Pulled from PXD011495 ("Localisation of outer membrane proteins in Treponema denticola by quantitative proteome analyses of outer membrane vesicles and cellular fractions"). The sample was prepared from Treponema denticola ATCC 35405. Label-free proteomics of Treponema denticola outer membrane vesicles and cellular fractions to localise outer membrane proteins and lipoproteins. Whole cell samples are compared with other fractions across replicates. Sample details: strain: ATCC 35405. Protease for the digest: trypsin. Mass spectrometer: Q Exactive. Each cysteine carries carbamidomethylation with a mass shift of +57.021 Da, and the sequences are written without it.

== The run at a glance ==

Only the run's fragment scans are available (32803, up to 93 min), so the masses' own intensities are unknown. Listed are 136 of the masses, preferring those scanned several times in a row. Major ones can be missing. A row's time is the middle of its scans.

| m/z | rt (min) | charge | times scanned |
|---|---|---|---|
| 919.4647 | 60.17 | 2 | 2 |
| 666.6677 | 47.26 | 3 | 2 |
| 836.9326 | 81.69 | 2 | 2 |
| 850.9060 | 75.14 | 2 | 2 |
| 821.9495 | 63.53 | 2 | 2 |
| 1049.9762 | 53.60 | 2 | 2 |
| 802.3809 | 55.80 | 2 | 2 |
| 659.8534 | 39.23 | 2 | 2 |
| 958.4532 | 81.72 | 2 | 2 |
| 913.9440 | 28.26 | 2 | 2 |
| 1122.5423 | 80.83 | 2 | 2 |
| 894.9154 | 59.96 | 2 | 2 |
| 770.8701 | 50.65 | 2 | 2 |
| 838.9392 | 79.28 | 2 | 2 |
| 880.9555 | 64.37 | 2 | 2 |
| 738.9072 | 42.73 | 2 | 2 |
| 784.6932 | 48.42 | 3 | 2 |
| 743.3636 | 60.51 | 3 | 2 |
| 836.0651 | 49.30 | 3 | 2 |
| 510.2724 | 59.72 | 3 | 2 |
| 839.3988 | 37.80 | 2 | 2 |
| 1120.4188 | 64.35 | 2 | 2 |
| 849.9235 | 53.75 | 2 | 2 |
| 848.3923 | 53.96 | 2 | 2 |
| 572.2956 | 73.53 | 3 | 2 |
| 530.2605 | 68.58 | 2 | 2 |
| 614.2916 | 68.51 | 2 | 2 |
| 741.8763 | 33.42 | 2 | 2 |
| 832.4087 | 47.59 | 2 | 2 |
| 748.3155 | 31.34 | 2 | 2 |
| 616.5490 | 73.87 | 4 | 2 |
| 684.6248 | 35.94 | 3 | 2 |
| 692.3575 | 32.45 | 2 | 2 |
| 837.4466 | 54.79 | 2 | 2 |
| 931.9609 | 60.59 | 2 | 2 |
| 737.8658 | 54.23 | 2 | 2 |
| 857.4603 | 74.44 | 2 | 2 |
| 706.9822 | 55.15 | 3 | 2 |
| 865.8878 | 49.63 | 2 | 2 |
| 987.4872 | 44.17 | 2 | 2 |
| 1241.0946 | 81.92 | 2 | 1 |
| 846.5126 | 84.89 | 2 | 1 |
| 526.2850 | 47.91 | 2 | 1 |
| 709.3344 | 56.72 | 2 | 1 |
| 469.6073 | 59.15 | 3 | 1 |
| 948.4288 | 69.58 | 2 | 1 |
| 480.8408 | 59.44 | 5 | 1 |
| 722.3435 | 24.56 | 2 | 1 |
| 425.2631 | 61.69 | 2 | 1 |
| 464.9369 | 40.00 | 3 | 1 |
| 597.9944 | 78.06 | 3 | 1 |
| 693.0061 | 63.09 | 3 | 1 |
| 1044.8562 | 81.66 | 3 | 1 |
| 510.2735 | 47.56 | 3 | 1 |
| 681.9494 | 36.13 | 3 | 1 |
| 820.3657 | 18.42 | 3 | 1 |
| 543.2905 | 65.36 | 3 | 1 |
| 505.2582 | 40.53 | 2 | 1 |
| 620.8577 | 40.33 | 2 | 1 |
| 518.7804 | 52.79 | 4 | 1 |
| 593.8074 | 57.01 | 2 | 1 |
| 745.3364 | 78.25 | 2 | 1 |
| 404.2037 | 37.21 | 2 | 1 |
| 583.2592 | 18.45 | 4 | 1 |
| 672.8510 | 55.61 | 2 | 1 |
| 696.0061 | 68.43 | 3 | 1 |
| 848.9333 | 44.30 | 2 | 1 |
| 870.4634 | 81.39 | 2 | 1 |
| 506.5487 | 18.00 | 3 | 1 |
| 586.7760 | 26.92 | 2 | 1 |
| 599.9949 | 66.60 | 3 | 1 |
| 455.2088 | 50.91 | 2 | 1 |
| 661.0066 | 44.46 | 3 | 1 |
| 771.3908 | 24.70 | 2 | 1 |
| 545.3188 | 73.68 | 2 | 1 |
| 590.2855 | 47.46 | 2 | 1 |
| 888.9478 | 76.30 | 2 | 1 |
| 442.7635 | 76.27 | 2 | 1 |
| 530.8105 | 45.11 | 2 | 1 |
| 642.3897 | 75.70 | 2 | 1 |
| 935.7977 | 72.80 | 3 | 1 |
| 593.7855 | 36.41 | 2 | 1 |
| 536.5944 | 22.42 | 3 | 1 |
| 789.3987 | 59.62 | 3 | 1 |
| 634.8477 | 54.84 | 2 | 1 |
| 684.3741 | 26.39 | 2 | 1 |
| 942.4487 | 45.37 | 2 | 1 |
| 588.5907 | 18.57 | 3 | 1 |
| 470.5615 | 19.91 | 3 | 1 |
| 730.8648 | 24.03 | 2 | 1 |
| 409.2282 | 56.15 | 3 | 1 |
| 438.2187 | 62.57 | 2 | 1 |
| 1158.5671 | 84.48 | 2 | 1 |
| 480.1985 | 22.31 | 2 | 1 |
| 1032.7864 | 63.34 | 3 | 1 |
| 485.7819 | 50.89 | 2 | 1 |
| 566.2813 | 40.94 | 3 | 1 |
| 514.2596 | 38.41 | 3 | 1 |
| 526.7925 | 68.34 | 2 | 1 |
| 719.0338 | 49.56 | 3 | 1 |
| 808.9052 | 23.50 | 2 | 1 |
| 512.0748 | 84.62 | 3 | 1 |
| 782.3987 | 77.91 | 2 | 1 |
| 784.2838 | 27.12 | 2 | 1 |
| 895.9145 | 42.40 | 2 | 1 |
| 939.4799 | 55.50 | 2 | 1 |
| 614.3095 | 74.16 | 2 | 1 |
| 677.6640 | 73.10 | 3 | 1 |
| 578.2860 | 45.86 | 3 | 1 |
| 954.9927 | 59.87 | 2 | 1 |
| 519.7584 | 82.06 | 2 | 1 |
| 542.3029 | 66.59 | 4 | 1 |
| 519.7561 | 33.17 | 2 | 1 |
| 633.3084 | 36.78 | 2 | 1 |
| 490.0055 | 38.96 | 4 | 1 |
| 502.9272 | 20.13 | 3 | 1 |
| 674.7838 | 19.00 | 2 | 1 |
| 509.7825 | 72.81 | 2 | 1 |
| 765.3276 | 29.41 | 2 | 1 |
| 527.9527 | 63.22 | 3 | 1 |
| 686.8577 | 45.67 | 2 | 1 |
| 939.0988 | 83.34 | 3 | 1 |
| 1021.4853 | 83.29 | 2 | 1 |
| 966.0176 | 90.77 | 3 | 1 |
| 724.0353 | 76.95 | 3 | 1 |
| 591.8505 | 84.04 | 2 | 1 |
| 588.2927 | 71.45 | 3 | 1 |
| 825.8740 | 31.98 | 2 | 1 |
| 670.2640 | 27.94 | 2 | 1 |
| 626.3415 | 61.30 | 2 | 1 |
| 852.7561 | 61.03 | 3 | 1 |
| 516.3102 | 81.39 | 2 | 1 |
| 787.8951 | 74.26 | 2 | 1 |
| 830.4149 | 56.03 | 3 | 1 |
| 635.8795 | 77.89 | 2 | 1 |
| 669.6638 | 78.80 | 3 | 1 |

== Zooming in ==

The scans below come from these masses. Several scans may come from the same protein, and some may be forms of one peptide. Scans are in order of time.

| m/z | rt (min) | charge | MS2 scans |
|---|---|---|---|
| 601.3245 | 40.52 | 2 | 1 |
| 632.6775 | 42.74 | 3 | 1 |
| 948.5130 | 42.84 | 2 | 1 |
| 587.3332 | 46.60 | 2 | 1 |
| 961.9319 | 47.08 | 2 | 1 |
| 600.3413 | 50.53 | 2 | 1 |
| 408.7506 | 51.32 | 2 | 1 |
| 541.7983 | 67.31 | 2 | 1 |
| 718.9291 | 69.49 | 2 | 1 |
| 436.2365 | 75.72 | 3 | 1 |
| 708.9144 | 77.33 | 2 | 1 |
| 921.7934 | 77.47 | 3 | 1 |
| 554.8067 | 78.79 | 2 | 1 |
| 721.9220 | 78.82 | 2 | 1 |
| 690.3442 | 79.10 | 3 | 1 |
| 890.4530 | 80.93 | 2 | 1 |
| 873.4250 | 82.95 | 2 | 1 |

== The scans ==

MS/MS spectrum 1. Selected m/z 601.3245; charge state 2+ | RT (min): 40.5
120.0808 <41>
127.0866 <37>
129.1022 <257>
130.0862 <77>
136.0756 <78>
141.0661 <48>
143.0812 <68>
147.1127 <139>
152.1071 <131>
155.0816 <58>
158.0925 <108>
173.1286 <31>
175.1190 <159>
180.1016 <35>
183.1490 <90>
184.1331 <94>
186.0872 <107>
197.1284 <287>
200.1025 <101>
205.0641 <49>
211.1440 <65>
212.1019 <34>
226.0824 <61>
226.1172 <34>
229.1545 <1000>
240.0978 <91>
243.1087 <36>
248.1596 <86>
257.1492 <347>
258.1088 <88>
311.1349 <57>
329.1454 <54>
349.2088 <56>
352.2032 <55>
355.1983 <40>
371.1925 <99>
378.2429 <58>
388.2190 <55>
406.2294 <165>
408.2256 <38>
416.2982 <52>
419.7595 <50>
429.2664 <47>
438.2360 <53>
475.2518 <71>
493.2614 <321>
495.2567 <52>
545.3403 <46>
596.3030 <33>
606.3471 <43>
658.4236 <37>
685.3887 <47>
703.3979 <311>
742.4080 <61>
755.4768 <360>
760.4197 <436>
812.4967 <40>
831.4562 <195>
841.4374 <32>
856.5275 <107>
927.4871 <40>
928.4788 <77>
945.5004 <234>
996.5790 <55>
Best candidate: LE(me)NAGPLSGTTK (90%)
Explained peaks: 127.09 = internal GP-CO | 129.10 = y1-H2O | 130.09 = y1-NH3 | 147.11 = y1 | 155.08 = internal GP | 158.09 = internal NA-CO | 183.15 = internal PL-CO | 186.09 = internal NA | 211.14 = internal PL | 226.12 = internal AGP | 229.15 = a2 | 240.10 = internal E(me)N-H2O | 243.11 = internal NAG | 248.16 = y2 | 257.15 = b2 | 258.11 = internal E(me)N | 311.13 = internal E(me)NA-H2O | 329.15 = internal E(me)NA | 349.21 = y3 | 352.20 = y7²⁺ | 355.20 = internal GPLS | 371.19 = b3 | 388.22 = y4-H2O | 406.23 = y4 | 475.25 = y5-H2O | 493.26 = y5 | 596.30 = b6 | 606.35 = y6 | 685.39 = y7-H2O | 703.40 = y7 | 742.41 = y8-H2O | 760.42 = y8 | 831.46 = y9 | 927.49 = y10-H2O | 928.48 = y10-NH3 | 945.50 = y10

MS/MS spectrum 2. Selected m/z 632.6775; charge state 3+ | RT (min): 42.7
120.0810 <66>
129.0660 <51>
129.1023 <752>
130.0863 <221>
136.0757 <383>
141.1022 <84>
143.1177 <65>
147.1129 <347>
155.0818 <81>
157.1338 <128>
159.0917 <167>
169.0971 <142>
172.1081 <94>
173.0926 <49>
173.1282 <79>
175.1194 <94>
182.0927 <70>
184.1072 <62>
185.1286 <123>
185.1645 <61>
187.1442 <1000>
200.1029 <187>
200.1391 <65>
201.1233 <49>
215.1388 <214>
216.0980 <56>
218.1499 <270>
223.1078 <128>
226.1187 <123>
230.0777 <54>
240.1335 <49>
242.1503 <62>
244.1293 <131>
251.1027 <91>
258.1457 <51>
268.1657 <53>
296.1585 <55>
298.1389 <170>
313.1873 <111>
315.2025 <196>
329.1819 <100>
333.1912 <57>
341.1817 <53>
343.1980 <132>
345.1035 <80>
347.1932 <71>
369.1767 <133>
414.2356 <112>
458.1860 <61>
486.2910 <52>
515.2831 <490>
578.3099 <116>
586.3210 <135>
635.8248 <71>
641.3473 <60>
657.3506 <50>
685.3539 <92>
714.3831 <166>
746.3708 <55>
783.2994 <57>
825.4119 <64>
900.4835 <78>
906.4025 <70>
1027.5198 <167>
Best candidate: TLQAIVDKGGAQGAAPAEAK (99%)
Explained peaks: 129.07 = internal GA | 129.10 = y1-H2O | 130.09 = y1-NH3 | 141.10 = internal AP-CO | 147.11 = y1 | 157.13 = internal AI-CO | 169.10 = internal AP | 172.11 = internal QA-CO | 185.13 = internal AI | 187.14 = a2 | 200.10 = internal QA | 200.14 = y2-H2O | 201.12 = y2-NH3 | 215.14 = b2 | 218.15 = y2 | 240.13 = internal AAP | 242.15 = internal LQ | 244.13 = internal DK | 258.15 = y5²⁺ | 298.14 = internal PAE | 313.19 = internal LQA | 315.20 = a3 | 329.18 = y7²⁺ | 343.20 = b3 | 347.19 = y3 | 369.18 = internal APAE | 414.24 = b4 | 515.28 = y5 | 578.31 = y13²⁺ | 586.32 = y6 | 635.82 = y14²⁺ | 657.35 = y7 | 685.35 = y15²⁺ | 714.38 = y8 | 825.41 = y9-NH3 | 1027.52 = y12

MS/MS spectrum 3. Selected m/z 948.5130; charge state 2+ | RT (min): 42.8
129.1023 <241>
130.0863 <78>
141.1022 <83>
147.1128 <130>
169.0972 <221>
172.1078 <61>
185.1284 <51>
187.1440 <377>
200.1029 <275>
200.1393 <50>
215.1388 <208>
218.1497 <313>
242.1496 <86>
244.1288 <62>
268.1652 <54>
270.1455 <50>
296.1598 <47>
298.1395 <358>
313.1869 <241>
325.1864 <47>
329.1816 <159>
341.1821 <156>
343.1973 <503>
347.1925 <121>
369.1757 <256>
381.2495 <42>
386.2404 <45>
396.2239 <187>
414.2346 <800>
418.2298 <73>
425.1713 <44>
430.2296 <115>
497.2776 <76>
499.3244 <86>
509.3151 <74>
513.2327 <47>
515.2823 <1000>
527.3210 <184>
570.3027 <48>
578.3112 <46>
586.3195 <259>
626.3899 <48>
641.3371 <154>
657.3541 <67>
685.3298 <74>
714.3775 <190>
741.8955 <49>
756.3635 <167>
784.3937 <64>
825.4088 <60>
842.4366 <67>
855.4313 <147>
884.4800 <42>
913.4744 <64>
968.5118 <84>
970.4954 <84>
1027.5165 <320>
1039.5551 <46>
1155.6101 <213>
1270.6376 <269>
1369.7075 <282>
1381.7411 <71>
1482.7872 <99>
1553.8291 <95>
The same neutral mass as scan 2, in a different charge state and at about the same time. Recurring here: that scan's y2, y3, y5, y6, y7, y8, y12 and y13²⁺.
Best candidate: TLQAIVDKGGAQGAAPAEAK (99%)
Explained peaks: 129.10 = y1-H2O | 130.09 = y1-NH3 | 141.10 = internal AP-CO | 147.11 = y1 | 169.10 = internal AP | 172.11 = internal QA-CO | 185.13 = internal AI | 187.14 = a2 | 200.10 = internal QA | 200.14 = y2-H2O | 215.14 = b2 | 218.15 = y2 | 242.15 = internal LQ | 244.13 = internal DK | 298.14 = internal PAE | 313.19 = internal LQA | 325.19 = b3-H2O | 329.18 = y3-H2O | 343.20 = b3 | 347.19 = y3 | 369.18 = internal APAE | 386.24 = a4 | 396.22 = b4-H2O | 414.23 = b4 | 418.23 = y4 | 499.32 = a5 | 515.28 = y5 | 527.32 = b5 | 578.31 = y13²⁺ | 586.32 = y6 | 626.39 = b6 | 657.35 = y7 | 714.38 = y8 | 741.90 = y16²⁺ | 825.41 = y9-NH3 | 842.44 = y9 | 913.47 = y10 | 970.50 = y11 | 1027.52 = y12 | 1155.61 = y13 | 1270.64 = y14 | 1369.71 = y15 | 1381.74 = b15 | 1482.79 = y16 | 1553.83 = y17

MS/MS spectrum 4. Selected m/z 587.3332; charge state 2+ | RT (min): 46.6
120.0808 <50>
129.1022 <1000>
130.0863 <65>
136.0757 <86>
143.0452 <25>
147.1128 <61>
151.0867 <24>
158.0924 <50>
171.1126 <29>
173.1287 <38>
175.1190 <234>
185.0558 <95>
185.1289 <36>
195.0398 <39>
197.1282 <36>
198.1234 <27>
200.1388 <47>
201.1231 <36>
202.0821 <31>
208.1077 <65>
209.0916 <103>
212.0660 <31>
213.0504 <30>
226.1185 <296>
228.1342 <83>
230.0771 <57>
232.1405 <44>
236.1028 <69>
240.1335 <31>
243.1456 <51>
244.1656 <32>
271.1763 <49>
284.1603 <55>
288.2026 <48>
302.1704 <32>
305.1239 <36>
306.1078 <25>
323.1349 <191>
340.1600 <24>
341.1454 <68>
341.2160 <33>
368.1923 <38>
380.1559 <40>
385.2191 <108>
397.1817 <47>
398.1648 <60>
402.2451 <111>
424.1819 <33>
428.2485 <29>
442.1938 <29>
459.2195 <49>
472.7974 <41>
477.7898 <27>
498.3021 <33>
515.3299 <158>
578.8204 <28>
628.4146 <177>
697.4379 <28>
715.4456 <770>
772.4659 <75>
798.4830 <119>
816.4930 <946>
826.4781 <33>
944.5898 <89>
Best candidate: DNKTSLINLR (99%)
Explained peaks: 158.09 = y1-NH3 | 173.13 = internal SL-CO | 175.12 = y1 | 200.14 = internal IN-CO | 201.12 = internal SL | 202.08 = a2 | 212.07 = b2-H2O | 213.05 = b2-NH3 | 228.13 = internal IN | 230.08 = b2 | 243.15 = internal NK | 271.18 = y2-NH3 | 284.16 = internal TSL-H2O | 288.20 = y2 | 302.17 = internal TSL | 340.16 = b3-H2O | 341.15 = b3-NH3 | 341.22 = internal LIN | 385.22 = y3-NH3 | 402.25 = y3 | 428.25 = internal SLIN | 442.19 = b4-NH3 | 459.22 = b4 | 472.80 = y8²⁺ | 498.30 = y4-NH3 | 515.33 = y4 | 578.82 = prec-NH3²⁺ | 628.41 = y5 | 697.44 = y6-H2O | 715.45 = y6 | 798.48 = y7-H2O | 816.49 = y7 | 944.59 = y8

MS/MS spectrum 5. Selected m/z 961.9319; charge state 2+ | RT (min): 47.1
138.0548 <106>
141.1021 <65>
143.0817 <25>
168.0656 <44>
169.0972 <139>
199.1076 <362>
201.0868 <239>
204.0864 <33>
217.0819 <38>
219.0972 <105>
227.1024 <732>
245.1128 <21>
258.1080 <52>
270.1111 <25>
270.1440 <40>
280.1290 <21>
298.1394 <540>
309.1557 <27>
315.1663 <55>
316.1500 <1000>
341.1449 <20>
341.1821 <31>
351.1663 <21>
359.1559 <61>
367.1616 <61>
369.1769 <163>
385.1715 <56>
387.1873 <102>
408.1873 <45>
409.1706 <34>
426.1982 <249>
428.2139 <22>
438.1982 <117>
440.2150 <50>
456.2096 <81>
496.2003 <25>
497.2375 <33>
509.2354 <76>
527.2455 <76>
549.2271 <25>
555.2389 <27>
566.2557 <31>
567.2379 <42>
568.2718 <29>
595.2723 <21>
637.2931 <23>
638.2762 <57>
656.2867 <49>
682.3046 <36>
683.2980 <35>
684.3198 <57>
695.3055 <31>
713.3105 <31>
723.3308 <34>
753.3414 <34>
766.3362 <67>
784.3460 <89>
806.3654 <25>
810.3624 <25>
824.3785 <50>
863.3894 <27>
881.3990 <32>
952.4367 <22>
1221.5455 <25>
Best candidate: AADTPAEQPAESAPEAAPEA (99%)
Explained peaks: 141.10 = internal PA-CO | 143.08 = b2 | 169.10 = internal PA | 199.11 = internal TP | 201.09 = y2-H2O | 217.08 = internal DT | 219.10 = y2 | 227.10 = internal PE | 258.11 = b3 | 270.14 = internal TPA | 298.14 = y3-H2O | 316.15 = y3 | 341.14 = b4-H2O | 359.16 = b4 | 369.18 = y4-H2O | 385.17 = internal ADTP | 387.19 = y4 | 426.20 = internal PAEQ | 428.21 = a5 | 438.20 = b5-H2O | 440.22 = y5-H2O | 456.21 = b5 | 509.24 = b6-H2O | 527.25 = b6 | 595.27 = internal PEAAPE | 638.28 = b7-H2O | 656.29 = b7 | 684.32 = y7 | 766.34 = b8-H2O | 784.35 = b8 | 824.38 = y9-H2O | 863.39 = b9-H2O | 881.40 = b9 | 952.44 = b10 | 1221.55 = b13-H2O

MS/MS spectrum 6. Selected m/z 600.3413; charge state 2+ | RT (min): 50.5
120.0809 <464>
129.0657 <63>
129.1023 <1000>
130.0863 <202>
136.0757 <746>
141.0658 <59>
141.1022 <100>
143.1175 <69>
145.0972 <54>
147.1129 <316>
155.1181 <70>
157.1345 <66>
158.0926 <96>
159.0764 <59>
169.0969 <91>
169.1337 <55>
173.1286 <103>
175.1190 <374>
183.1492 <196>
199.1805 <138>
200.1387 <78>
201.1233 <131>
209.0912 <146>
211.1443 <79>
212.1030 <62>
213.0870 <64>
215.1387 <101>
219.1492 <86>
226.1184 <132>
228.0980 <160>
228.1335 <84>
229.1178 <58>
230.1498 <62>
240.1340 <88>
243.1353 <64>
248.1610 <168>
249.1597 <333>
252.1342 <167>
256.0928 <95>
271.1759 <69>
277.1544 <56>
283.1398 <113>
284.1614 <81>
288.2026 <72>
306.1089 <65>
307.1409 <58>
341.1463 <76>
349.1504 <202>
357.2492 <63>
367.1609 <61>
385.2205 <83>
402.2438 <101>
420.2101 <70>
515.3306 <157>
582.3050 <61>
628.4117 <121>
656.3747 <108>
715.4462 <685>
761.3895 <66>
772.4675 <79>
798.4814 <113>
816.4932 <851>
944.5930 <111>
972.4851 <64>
Against scan 4, this peptide measures about 26.02 Da heavier. Recurring here: scan 4's y1, y2, y3, y4, y5, y6, y7 and y8. Moved by the same mass: that scan's b2 to 256.09.
Best candidate: (+26)-DNKTSLINLR (90%)
Explained peaks: 158.09 = y1-NH3 | 175.12 = y1 | 228.10 = a2 | 256.09 = b2 | 271.18 = y2-NH3 | 288.20 = y2 | 367.16 = b3-NH3 | 385.22 = y3-NH3 | 402.24 = y3 | 515.33 = y4 | 628.41 = y5 | 715.45 = y6 | 798.48 = y7-H2O | 816.49 = y7 | 944.59 = y8

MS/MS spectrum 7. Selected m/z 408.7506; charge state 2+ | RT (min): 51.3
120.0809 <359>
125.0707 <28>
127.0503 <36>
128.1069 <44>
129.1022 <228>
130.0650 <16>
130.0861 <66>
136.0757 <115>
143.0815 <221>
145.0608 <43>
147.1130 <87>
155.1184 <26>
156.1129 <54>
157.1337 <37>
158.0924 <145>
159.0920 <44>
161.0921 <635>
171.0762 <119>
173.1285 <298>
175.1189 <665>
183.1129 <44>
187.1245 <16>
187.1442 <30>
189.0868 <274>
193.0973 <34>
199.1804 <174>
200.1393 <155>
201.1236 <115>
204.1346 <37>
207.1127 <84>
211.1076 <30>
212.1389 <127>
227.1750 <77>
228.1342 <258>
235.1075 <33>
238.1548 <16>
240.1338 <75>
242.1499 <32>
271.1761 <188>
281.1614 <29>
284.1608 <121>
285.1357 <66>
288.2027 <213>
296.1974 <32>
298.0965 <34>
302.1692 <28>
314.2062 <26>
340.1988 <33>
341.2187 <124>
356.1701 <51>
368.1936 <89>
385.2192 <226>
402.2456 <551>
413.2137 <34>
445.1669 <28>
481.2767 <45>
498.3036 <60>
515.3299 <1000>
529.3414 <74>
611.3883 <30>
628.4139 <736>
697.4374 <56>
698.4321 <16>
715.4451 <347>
Relative to scan 4, this peptide measures about 357.17 Da lighter. The peaks in common include scan 4's y1, y2, y3, y4, y5 and y6.
Best candidate: TSLINLR (99%)
Explained peaks: 158.09 = y1-NH3 | 161.09 = a2 | 171.08 = b2-H2O | 173.13 = internal SL-CO | 175.12 = y1 | 183.11 = internal SL-H2O | 189.09 = b2 | 199.18 = internal LI-CO | 200.14 = internal IN-CO | 201.12 = internal SL | 227.18 = internal LI | 228.13 = internal IN | 271.18 = y2-NH3 | 284.16 = b3-H2O | 288.20 = y2 | 296.20 = internal SLI-H2O | 302.17 = b3 | 314.21 = internal SLI | 341.22 = internal LIN | 385.22 = y3-NH3 | 402.25 = y3 | 498.30 = y4-NH3 | 515.33 = y4 | 611.39 = y5-NH3 | 628.41 = y5 | 697.44 = y6-H2O | 715.45 = y6

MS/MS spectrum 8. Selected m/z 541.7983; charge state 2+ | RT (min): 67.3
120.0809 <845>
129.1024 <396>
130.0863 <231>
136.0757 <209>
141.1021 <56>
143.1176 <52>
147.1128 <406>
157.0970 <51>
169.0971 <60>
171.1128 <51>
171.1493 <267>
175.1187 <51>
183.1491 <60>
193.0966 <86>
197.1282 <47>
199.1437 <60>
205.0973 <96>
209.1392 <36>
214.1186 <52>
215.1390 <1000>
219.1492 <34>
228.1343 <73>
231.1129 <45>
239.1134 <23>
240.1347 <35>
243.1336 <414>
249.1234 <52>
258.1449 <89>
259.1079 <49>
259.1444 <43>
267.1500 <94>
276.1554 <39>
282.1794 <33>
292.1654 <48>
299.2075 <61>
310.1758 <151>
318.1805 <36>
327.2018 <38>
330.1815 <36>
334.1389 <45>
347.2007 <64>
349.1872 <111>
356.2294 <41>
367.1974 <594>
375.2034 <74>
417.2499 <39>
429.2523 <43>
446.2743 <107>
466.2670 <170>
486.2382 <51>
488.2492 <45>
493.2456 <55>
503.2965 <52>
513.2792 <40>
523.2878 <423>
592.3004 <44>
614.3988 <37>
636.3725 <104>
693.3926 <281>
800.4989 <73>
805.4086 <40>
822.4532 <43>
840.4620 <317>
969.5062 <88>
Best candidate: IEFGLGVGYK (99%)
Explained peaks: 120.08 = immonium F | 129.10 = y1-H2O | 130.09 = y1-NH3 | 136.08 = immonium Y | 143.12 = internal GL-CO | 147.11 = y1 | 157.10 = internal GV | 171.11 = internal GL | 205.10 = internal FG | 214.12 = internal GVG | 215.14 = a2 | 228.13 = internal GLG | 243.13 = b2 | 292.17 = y2-H2O | 310.18 = y2 | 318.18 = internal FGL | 327.20 = internal GLGV | 334.14 = internal EFG | 347.20 = y7²⁺ | 349.19 = y3-H2O | 367.20 = y3 | 375.20 = internal FGLG | 466.27 = y4 | 523.29 = y5 | 636.37 = y6 | 693.39 = y7 | 840.46 = y8 | 969.51 = y9

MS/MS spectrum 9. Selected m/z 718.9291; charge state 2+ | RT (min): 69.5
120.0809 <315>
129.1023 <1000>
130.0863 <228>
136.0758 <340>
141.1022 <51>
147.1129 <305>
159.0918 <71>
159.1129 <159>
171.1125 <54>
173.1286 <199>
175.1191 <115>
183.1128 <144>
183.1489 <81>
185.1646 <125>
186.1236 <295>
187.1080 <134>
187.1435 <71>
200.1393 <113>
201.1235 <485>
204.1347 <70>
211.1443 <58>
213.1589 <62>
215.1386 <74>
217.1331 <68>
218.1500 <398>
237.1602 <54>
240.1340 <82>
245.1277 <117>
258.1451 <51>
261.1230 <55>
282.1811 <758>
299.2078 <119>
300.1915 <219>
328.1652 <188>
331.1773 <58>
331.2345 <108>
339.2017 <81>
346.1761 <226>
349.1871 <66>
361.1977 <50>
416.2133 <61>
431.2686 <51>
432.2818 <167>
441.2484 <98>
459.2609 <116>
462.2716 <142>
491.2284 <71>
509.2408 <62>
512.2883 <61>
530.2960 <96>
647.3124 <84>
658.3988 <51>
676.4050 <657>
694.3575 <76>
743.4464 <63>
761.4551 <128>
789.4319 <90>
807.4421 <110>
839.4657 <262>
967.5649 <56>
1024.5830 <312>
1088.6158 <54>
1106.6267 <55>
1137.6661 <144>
Best candidate: LSVLGKYPFTIAK (99%)
Explained peaks: 120.08 = immonium F | 129.10 = y1-H2O | 130.09 = y1-NH3 | 136.08 = immonium Y | 147.11 = y1 | 159.11 = internal SV-CO | 171.11 = internal LG | 173.13 = a2 | 183.11 = b2-H2O | 185.16 = internal VL-CO | 186.12 = internal GK | 187.11 = internal SV | 187.14 = internal TI-CO | 200.14 = y2-H2O | 201.12 = b2 | 213.16 = internal VL | 215.14 = internal TI | 217.13 = internal PF-CO | 218.15 = y2 | 245.13 = internal PF | 261.12 = internal YP | 282.18 = b3-H2O | 299.21 = internal LGK | 300.19 = b3 | 328.17 = internal PFT-H2O | 331.23 = y3 | 346.18 = internal PFT | 349.19 = internal GKY | 432.28 = y4 | 459.26 = internal PFTI | 462.27 = internal LGKY | 509.24 = internal YPFT | 530.30 = internal PFTIA | 658.40 = y6-H2O | 676.41 = y6 | 743.45 = b7-H2O | 761.46 = b7 | 839.47 = y7 | 967.56 = y8 | 1024.58 = y9 | 1088.62 = b10-H2O | 1106.63 = b10 | 1137.67 = y10

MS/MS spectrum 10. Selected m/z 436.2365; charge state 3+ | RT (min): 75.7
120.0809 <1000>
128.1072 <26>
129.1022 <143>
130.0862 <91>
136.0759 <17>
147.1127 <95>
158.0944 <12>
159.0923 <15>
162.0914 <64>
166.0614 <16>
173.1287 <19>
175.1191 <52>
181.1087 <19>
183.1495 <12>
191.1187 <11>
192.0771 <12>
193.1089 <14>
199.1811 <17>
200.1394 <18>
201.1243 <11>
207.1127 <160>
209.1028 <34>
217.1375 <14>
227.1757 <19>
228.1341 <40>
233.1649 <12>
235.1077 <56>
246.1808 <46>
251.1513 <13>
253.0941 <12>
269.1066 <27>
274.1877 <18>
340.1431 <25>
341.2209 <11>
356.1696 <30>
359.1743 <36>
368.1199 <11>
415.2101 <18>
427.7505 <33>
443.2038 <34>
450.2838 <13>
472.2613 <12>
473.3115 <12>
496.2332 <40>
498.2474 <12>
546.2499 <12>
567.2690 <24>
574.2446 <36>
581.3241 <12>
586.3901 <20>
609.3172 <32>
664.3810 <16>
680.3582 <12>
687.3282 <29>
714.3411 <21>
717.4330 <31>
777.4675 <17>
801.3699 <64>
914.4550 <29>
Best candidate: FSFAHMLNIVK (99%)
Explained peaks: 120.08 = immonium F | 129.10 = y1-H2O | 130.09 = y1-NH3 | 147.11 = y1 | 181.11 = internal AH-CO | 200.14 = internal LN-CO | 207.11 = a2 | 209.10 = internal AH | 228.13 = internal LN | 235.11 = b2 | 246.18 = y2 | 269.11 = internal HM | 340.14 = internal AHM | 341.22 = internal LNI | 356.17 = internal FAH | 359.17 = internal MLN | 427.75 = y7²⁺ | 443.20 = internal SFAH | 472.26 = internal MLNI | 473.31 = y4 | 496.23 = internal HMLN | 586.39 = y5 | 717.43 = y6

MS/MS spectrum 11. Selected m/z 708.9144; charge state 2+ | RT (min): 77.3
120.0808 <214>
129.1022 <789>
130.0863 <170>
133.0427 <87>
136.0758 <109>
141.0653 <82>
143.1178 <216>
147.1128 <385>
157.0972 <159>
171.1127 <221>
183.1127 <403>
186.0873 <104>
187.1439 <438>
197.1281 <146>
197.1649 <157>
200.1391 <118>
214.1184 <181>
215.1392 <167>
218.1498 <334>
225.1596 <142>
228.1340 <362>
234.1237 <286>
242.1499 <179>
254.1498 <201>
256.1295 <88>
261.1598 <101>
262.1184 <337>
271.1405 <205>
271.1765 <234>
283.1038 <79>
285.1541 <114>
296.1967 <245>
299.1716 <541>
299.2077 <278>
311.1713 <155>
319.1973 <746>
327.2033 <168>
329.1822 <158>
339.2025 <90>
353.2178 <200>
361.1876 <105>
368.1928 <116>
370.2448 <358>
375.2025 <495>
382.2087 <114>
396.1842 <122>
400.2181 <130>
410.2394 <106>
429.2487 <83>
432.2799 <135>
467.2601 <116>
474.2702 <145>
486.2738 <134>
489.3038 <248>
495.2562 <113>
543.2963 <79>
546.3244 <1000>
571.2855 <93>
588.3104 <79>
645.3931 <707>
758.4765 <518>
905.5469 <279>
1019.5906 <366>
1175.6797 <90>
Best candidate: AGLGVNFLVGGITAK (99%)
Explained peaks: 120.08 = immonium F | 129.10 = y1-H2O | 130.09 = y1-NH3 | 147.11 = y1 | 200.14 = y2-H2O | 214.12 = internal VGG | 218.15 = y2 | 228.13 = internal GLG | 242.15 = b3 | 271.14 = internal GVN | 271.18 = a4 | 299.17 = b4 | 319.20 = y3 | 327.20 = internal GLGV | 329.18 = internal GGIT | 361.19 = internal VNF | 375.20 = internal NFL | 432.28 = y4 | 474.27 = internal VNFL | 489.30 = y5 | 495.26 = b6-NH3 | 546.32 = y6 | 645.39 = y7 | 758.48 = y8 | 905.55 = y9 | 1019.59 = y10 | 1175.68 = y12

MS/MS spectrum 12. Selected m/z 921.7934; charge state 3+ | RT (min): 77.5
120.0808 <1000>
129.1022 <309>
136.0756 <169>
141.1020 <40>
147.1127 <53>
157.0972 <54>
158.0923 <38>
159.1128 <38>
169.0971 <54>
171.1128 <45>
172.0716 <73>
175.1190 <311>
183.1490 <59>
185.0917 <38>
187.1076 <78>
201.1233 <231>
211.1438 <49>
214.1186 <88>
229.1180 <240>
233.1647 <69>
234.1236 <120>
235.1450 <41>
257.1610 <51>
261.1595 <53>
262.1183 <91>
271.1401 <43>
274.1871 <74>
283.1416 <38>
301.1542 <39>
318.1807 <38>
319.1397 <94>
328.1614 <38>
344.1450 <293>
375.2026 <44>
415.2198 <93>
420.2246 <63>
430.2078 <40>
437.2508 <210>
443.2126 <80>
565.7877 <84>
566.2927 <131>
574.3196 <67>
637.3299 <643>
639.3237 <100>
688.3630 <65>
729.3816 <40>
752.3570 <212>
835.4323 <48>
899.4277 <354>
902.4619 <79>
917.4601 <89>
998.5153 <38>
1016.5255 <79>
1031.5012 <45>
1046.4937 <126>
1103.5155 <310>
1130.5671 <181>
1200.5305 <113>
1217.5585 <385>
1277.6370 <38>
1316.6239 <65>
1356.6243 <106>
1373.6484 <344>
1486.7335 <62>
Best candidate: VEDVKGTTSVNFLGVNGFFDAEYVR (99%)
Explained peaks: 120.08 = immonium F | 129.10 = internal GV-CO | 136.08 = immonium Y | 157.10 = internal GV | 158.09 = y1-NH3 | 159.11 = internal SV-CO | 169.10 = internal SV-H2O | 171.11 = internal LG | 172.07 = internal NG | 175.12 = y1 | 187.11 = internal SV | 201.12 = a2 | 214.12 = internal VN | 229.12 = b2 | 233.16 = internal FL-CO | 234.12 = internal NF-CO | 257.16 = y2-NH3 | 261.16 = internal FL | 262.12 = internal NF | 271.14 = internal GVN | 274.19 = y2 | 318.18 = internal FLG | 319.14 = internal NGF | 328.16 = internal GVNG | 344.15 = b3 | 375.20 = internal NFL | 415.22 = a4 | 420.22 = y3-NH3 | 437.25 = y3 | 443.21 = b4 | 565.79 = b11²⁺ | 566.29 = y4 | 637.33 = y5 | 639.32 = b12²⁺ | 729.38 = b7 | 752.36 = y6 | 899.43 = y7 | 917.46 = b9 | 998.52 = b10-H2O | 1016.53 = b10 | 1046.49 = y8 | 1103.52 = y9 | 1130.57 = b11 | 1200.53 = y10-NH3 | 1217.56 = y10 | 1277.64 = b12 | 1316.62 = y11 | 1356.62 = y12-NH3 | 1373.65 = y12 | 1486.73 = y13

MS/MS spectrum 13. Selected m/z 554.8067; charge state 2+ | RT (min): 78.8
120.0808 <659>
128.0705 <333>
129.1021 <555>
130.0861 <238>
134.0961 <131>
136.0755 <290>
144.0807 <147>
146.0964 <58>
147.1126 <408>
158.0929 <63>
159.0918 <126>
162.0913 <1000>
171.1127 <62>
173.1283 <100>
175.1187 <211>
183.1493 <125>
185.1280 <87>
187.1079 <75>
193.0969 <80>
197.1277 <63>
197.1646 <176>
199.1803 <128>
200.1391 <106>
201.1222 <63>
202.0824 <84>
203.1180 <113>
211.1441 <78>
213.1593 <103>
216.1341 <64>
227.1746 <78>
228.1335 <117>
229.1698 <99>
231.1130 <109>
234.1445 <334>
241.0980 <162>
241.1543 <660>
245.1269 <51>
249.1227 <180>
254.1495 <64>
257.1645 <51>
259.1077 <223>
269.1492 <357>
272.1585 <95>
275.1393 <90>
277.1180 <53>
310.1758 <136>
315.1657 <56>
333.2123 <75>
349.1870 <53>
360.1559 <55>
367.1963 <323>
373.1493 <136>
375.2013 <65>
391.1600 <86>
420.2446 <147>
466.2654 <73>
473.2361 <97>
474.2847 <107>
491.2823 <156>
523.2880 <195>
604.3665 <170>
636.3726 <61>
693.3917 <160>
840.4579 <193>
Compared with scan 8, this peptide measures about 26.02 Da heavier. The peaks in common include that scan's y1, y2, y3, y4, y5, y6, y7 and y8. Shifted by that mass: scan 8's b2 to 269.15.
Best candidate: (+26)-IEFGLGVGYK (85%)
Explained peaks: 120.08 = immonium F | 129.10 = y1-H2O | 130.09 = y1-NH3 | 136.08 = immonium Y | 147.11 = y1 | 228.13 = internal GLG | 241.15 = a2 | 269.15 = b2 | 310.18 = y2 | 349.19 = y3-H2O | 367.20 = y3 | 375.20 = internal FGLG | 466.27 = y4 | 473.24 = b4 | 523.29 = y5 | 636.37 = y6 | 693.39 = y7 | 840.46 = y8

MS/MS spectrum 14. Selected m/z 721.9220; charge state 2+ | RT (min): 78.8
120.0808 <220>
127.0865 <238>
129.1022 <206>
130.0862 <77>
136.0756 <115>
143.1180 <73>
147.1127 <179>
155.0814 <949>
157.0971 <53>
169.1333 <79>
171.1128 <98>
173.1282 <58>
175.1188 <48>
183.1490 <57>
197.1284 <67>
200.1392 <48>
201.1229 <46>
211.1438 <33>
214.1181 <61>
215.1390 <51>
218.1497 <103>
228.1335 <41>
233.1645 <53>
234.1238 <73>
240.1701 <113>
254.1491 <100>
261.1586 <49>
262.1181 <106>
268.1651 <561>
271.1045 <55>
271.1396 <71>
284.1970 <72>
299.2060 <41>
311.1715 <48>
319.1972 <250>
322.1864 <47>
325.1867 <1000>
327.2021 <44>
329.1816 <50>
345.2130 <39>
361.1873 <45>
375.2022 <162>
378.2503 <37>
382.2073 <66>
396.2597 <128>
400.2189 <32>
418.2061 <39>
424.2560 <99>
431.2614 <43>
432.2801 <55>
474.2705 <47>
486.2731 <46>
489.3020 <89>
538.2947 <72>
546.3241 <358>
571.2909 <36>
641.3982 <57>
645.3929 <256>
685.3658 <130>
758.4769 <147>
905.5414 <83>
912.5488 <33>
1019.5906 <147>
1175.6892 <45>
Relative to scan 11, the neutral mass is about 26.02 Da heavier. Shared peaks include scan 11's y3, y4, y5, y6, y7, y8, y9 and y10. Shifted by that mass: that scan's b3 to 268.17, b4 to 325.19.
Best candidate: (+26)-AGLGVNFLVGGITAK (90%)
Explained peaks: 120.08 = immonium F | 127.09 = a2 | 129.10 = y1-H2O | 130.09 = y1-NH3 | 143.12 = internal GL-CO | 147.11 = y1 | 155.08 = b2 | 157.10 = internal GV | 171.11 = internal GL | 197.13 = internal IT-H2O | 200.14 = y2-H2O | 201.12 = y2-NH3 | 214.12 = internal VN | 215.14 = internal IT | 218.15 = y2 | 228.13 = internal GLG | 233.16 = internal FL-CO | 234.12 = internal NF-CO | 240.17 = a3 | 261.16 = internal FL | 262.12 = internal NF | 268.17 = b3 | 271.14 = internal GVN | 319.20 = y3 | 325.19 = b4 | 327.20 = internal GLGV | 329.18 = internal GGIT | 361.19 = internal VNF | 375.20 = internal NFL | 396.26 = a5 | 418.21 = internal GVNF | 424.26 = b5 | 432.28 = y4 | 474.27 = internal VNFL | 489.30 = y5 | 538.29 = b6 | 546.32 = y6 | 645.39 = y7 | 685.37 = b7 | 758.48 = y8 | 905.54 = y9 | 1019.59 = y10

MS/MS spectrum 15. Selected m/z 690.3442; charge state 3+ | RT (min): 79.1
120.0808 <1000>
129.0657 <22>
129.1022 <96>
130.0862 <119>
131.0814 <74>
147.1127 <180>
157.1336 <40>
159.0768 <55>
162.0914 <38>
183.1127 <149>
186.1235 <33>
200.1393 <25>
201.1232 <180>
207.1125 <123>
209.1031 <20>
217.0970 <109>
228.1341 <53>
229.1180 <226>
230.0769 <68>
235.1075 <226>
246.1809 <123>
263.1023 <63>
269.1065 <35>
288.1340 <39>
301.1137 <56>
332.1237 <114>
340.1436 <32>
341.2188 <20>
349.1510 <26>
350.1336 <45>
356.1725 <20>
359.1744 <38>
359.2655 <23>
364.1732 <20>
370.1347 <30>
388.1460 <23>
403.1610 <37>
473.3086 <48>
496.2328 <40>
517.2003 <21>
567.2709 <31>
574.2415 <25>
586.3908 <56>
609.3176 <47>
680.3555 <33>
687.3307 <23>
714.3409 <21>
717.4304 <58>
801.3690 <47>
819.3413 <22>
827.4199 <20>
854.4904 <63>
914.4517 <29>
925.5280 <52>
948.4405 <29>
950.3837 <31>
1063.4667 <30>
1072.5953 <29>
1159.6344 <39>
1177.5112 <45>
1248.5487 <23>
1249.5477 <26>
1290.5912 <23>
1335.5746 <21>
Against scan 10, the neutral mass is about 762.32 Da heavier. Recurring here: that scan's y1, y2, y4, y5 and y6.
Best candidate: LDFSAGGDFSFAHMLNIVK (99%)
Explained peaks: 120.08 = immonium F | 129.07 = internal AG | 129.10 = y1-H2O | 130.09 = y1-NH3 | 131.08 = internal SA-CO | 147.11 = y1 | 159.08 = internal SA | 200.14 = internal LN-CO | 201.12 = a2 | 207.11 = internal FS-CO | 209.10 = internal AH | 217.10 = internal FS-H2O | 228.13 = internal LN | 229.12 = b2 | 230.08 = internal GGD | 235.11 = internal FS | 246.18 = y2 | 263.10 = internal DF | 269.11 = internal HM | 301.11 = internal AGGD | 332.12 = internal DFS-H2O | 340.14 = internal AHM | 341.22 = internal LNI | 350.13 = internal DFS | 356.17 = internal FAH | 359.17 = internal MLN | 359.27 = y3 | 473.31 = y4 | 496.23 = internal HMLN | 586.39 = y5 | 717.43 = y6 | 854.49 = y7 | 925.53 = y8 | 1072.60 = y9 | 1159.63 = y10

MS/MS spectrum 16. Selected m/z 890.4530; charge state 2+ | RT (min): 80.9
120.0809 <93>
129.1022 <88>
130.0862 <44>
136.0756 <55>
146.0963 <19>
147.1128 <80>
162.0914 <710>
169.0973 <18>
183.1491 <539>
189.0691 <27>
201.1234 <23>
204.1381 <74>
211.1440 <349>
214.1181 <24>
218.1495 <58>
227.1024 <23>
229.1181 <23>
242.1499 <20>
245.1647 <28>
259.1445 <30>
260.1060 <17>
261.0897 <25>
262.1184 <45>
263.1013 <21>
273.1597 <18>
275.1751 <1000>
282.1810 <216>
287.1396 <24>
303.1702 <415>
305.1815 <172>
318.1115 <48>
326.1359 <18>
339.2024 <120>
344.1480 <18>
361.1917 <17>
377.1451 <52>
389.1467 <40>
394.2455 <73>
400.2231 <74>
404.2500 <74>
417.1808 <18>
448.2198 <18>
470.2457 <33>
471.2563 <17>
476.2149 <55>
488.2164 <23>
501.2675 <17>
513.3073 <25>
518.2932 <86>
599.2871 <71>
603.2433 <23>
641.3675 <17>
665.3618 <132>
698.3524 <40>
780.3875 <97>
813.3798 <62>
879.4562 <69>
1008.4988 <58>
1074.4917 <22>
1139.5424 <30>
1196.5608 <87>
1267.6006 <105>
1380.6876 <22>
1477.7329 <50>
Best candidate: (+26)-LYPLAGMEVDFNVSAK (90%)
Explained peaks: 120.08 = immonium F | 129.10 = y1-H2O | 130.09 = y1-NH3 | 136.08 = immonium Y | 147.11 = y1 | 183.15 = internal PL-CO | 189.07 = internal GM | 201.12 = y2-NH3 | 211.14 = internal PL | 214.12 = internal NV | 218.15 = y2 | 229.12 = internal EV | 242.15 = internal LAG | 260.11 = internal AGM | 261.09 = internal ME | 262.12 = internal FN | 263.10 = internal DF | 275.18 = a2 | 282.18 = internal PLA | 303.17 = b2 | 305.18 = y3 | 318.11 = internal GME | 326.14 = internal EVD-H2O | 339.20 = internal PLAG | 344.15 = internal EVD | 377.15 = internal DFN | 389.15 = internal AGME | 400.22 = b3 | 404.25 = y4 | 417.18 = internal GMEV | 448.22 = internal FNVS | 470.25 = internal PLAGM | 476.21 = internal VDFN | 501.27 = y5-NH3 | 513.31 = b4 | 518.29 = y5 | 599.29 = internal PLAGME | 641.37 = b6 | 665.36 = y6 | 780.39 = y7 | 879.46 = y8 | 1008.50 = y9 | 1139.54 = y10 | 1196.56 = y11 | 1267.60 = y12 | 1380.69 = y13 | 1477.73 = y14

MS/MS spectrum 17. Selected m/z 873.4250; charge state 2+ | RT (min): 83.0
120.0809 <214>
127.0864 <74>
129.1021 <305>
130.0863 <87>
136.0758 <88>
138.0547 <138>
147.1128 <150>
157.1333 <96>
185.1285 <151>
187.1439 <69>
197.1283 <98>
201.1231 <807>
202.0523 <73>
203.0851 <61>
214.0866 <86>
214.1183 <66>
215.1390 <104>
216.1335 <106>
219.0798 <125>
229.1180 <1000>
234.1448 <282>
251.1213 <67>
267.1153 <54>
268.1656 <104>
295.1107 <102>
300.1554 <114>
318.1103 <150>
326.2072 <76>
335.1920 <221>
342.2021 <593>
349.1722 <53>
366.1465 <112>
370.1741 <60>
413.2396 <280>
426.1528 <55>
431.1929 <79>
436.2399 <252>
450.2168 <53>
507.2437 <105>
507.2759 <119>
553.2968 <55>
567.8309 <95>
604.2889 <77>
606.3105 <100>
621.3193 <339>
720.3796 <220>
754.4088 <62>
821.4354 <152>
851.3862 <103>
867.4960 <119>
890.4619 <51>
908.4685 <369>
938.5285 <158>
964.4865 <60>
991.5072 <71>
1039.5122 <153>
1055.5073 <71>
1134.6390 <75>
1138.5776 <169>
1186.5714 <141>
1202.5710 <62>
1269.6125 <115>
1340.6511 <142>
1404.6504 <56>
Best candidate: DLIAM(ox)FMSTVNATTSK (85%) / DLIAMFM(ox)STVNATTSK (15%)
The fragments leave the site open.
Explained peaks (top candidate): 120.08 = immonium F | 129.10 = y1-H2O | 130.09 = y1-NH3 | 147.11 = y1 | 157.13 = internal IA-CO | 185.13 = internal IA | 201.12 = a2 | 214.12 = internal VN | 216.13 = y2-H2O | 219.08 = internal AM(ox) | 229.12 = b2 | 234.14 = y2 | 267.12 = internal M(ox)F-CO | 295.11 = internal M(ox)F | 335.19 = y3 | 342.20 = b3 | 366.15 = internal AM(ox)F | 413.24 = b4 | 426.15 = internal M(ox)FM | 436.24 = y4 | 507.28 = y5 | 604.29 = y6-NH3 | 621.32 = y6 | 821.44 = y8 | 890.46 = y9-H2O | 908.47 = y9 | 1039.51 = y10 | 1186.57 = y11 | 1269.61 = y12-CH4SO | 1340.65 = y13-CH4SO | 1404.65 = y13

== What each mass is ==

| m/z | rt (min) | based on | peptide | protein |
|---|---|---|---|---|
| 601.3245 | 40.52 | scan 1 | LE(me)NAGPLSGTTK | Outer membrane protein beta-barrel domain-containing protein (Q73LZ5) |
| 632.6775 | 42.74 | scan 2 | TLQAIVDKGGAQGAAPAEAK | rplJ |
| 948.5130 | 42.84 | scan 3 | TLQAIVDKGGAQGAAPAEAK | rplJ |
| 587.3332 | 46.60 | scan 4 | DNKTSLINLR | Outer membrane protein beta-barrel domain-containing protein (Q73LZ5) |
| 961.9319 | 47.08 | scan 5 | AADTPAEQPAESAPEAAPEA | rplJ |
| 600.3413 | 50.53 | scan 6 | (+26)-DNKTSLINLR | Outer membrane protein beta-barrel domain-containing protein (Q73LZ5) |
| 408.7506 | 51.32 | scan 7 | TSLINLR | Outer membrane protein beta-barrel domain-containing protein (Q73LZ5) |
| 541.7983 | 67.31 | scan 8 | IEFGLGVGYK | Outer membrane protein beta-barrel domain-containing protein (Q73LZ5) |
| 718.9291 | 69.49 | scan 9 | LSVLGKYPFTIAK | Outer membrane protein beta-barrel domain-containing protein (Q73LZ5) |
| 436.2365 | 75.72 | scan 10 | FSFAHMLNIVK | Outer membrane protein beta-barrel domain-containing protein (Q73LZ5) |
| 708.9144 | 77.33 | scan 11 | AGLGVNFLVGGITAK | Outer membrane protein beta-barrel domain-containing protein (Q73LZ5) |
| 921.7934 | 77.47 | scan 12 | VEDVKGTTSVNFLGVNGFFDAEYVR | Outer membrane protein beta-barrel domain-containing protein (Q73LZ5) |
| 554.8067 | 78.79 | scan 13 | (+26)-IEFGLGVGYK | Outer membrane protein beta-barrel domain-containing protein (Q73LZ5) |
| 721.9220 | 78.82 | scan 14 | (+26)-AGLGVNFLVGGITAK | Outer membrane protein beta-barrel domain-containing protein (Q73LZ5) |
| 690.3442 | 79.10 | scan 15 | LDFSAGGDFSFAHMLNIVK | Outer membrane protein beta-barrel domain-containing protein (Q73LZ5) |
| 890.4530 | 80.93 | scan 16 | (+26)-LYPLAGMEVDFNVSAK | Outer membrane protein beta-barrel domain-containing protein (Q73LZ5) |
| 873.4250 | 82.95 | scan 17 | DLIAM(ox)FMSTVNATTSK (site uncertain) | rplJ |

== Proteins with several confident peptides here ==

- Scans 1, 4, 6, 7, 8, 9, 10, 11, 12, 13, 14, 15 and 16: 10 peptides of Outer membrane protein beta-barrel domain-containing protein (TDE_1717, Q73LZ5). These scans cover residues 21-114, 118-133 and 206-215 of its 216 residues.
- Scans 2, 3, 5 and 17: 3 peptides of Large ribosomal subunit protein uL10 (rplJ, Q73JJ5). These scans cover residues 138-153, 157-176 and 186-205 of its 205 residues.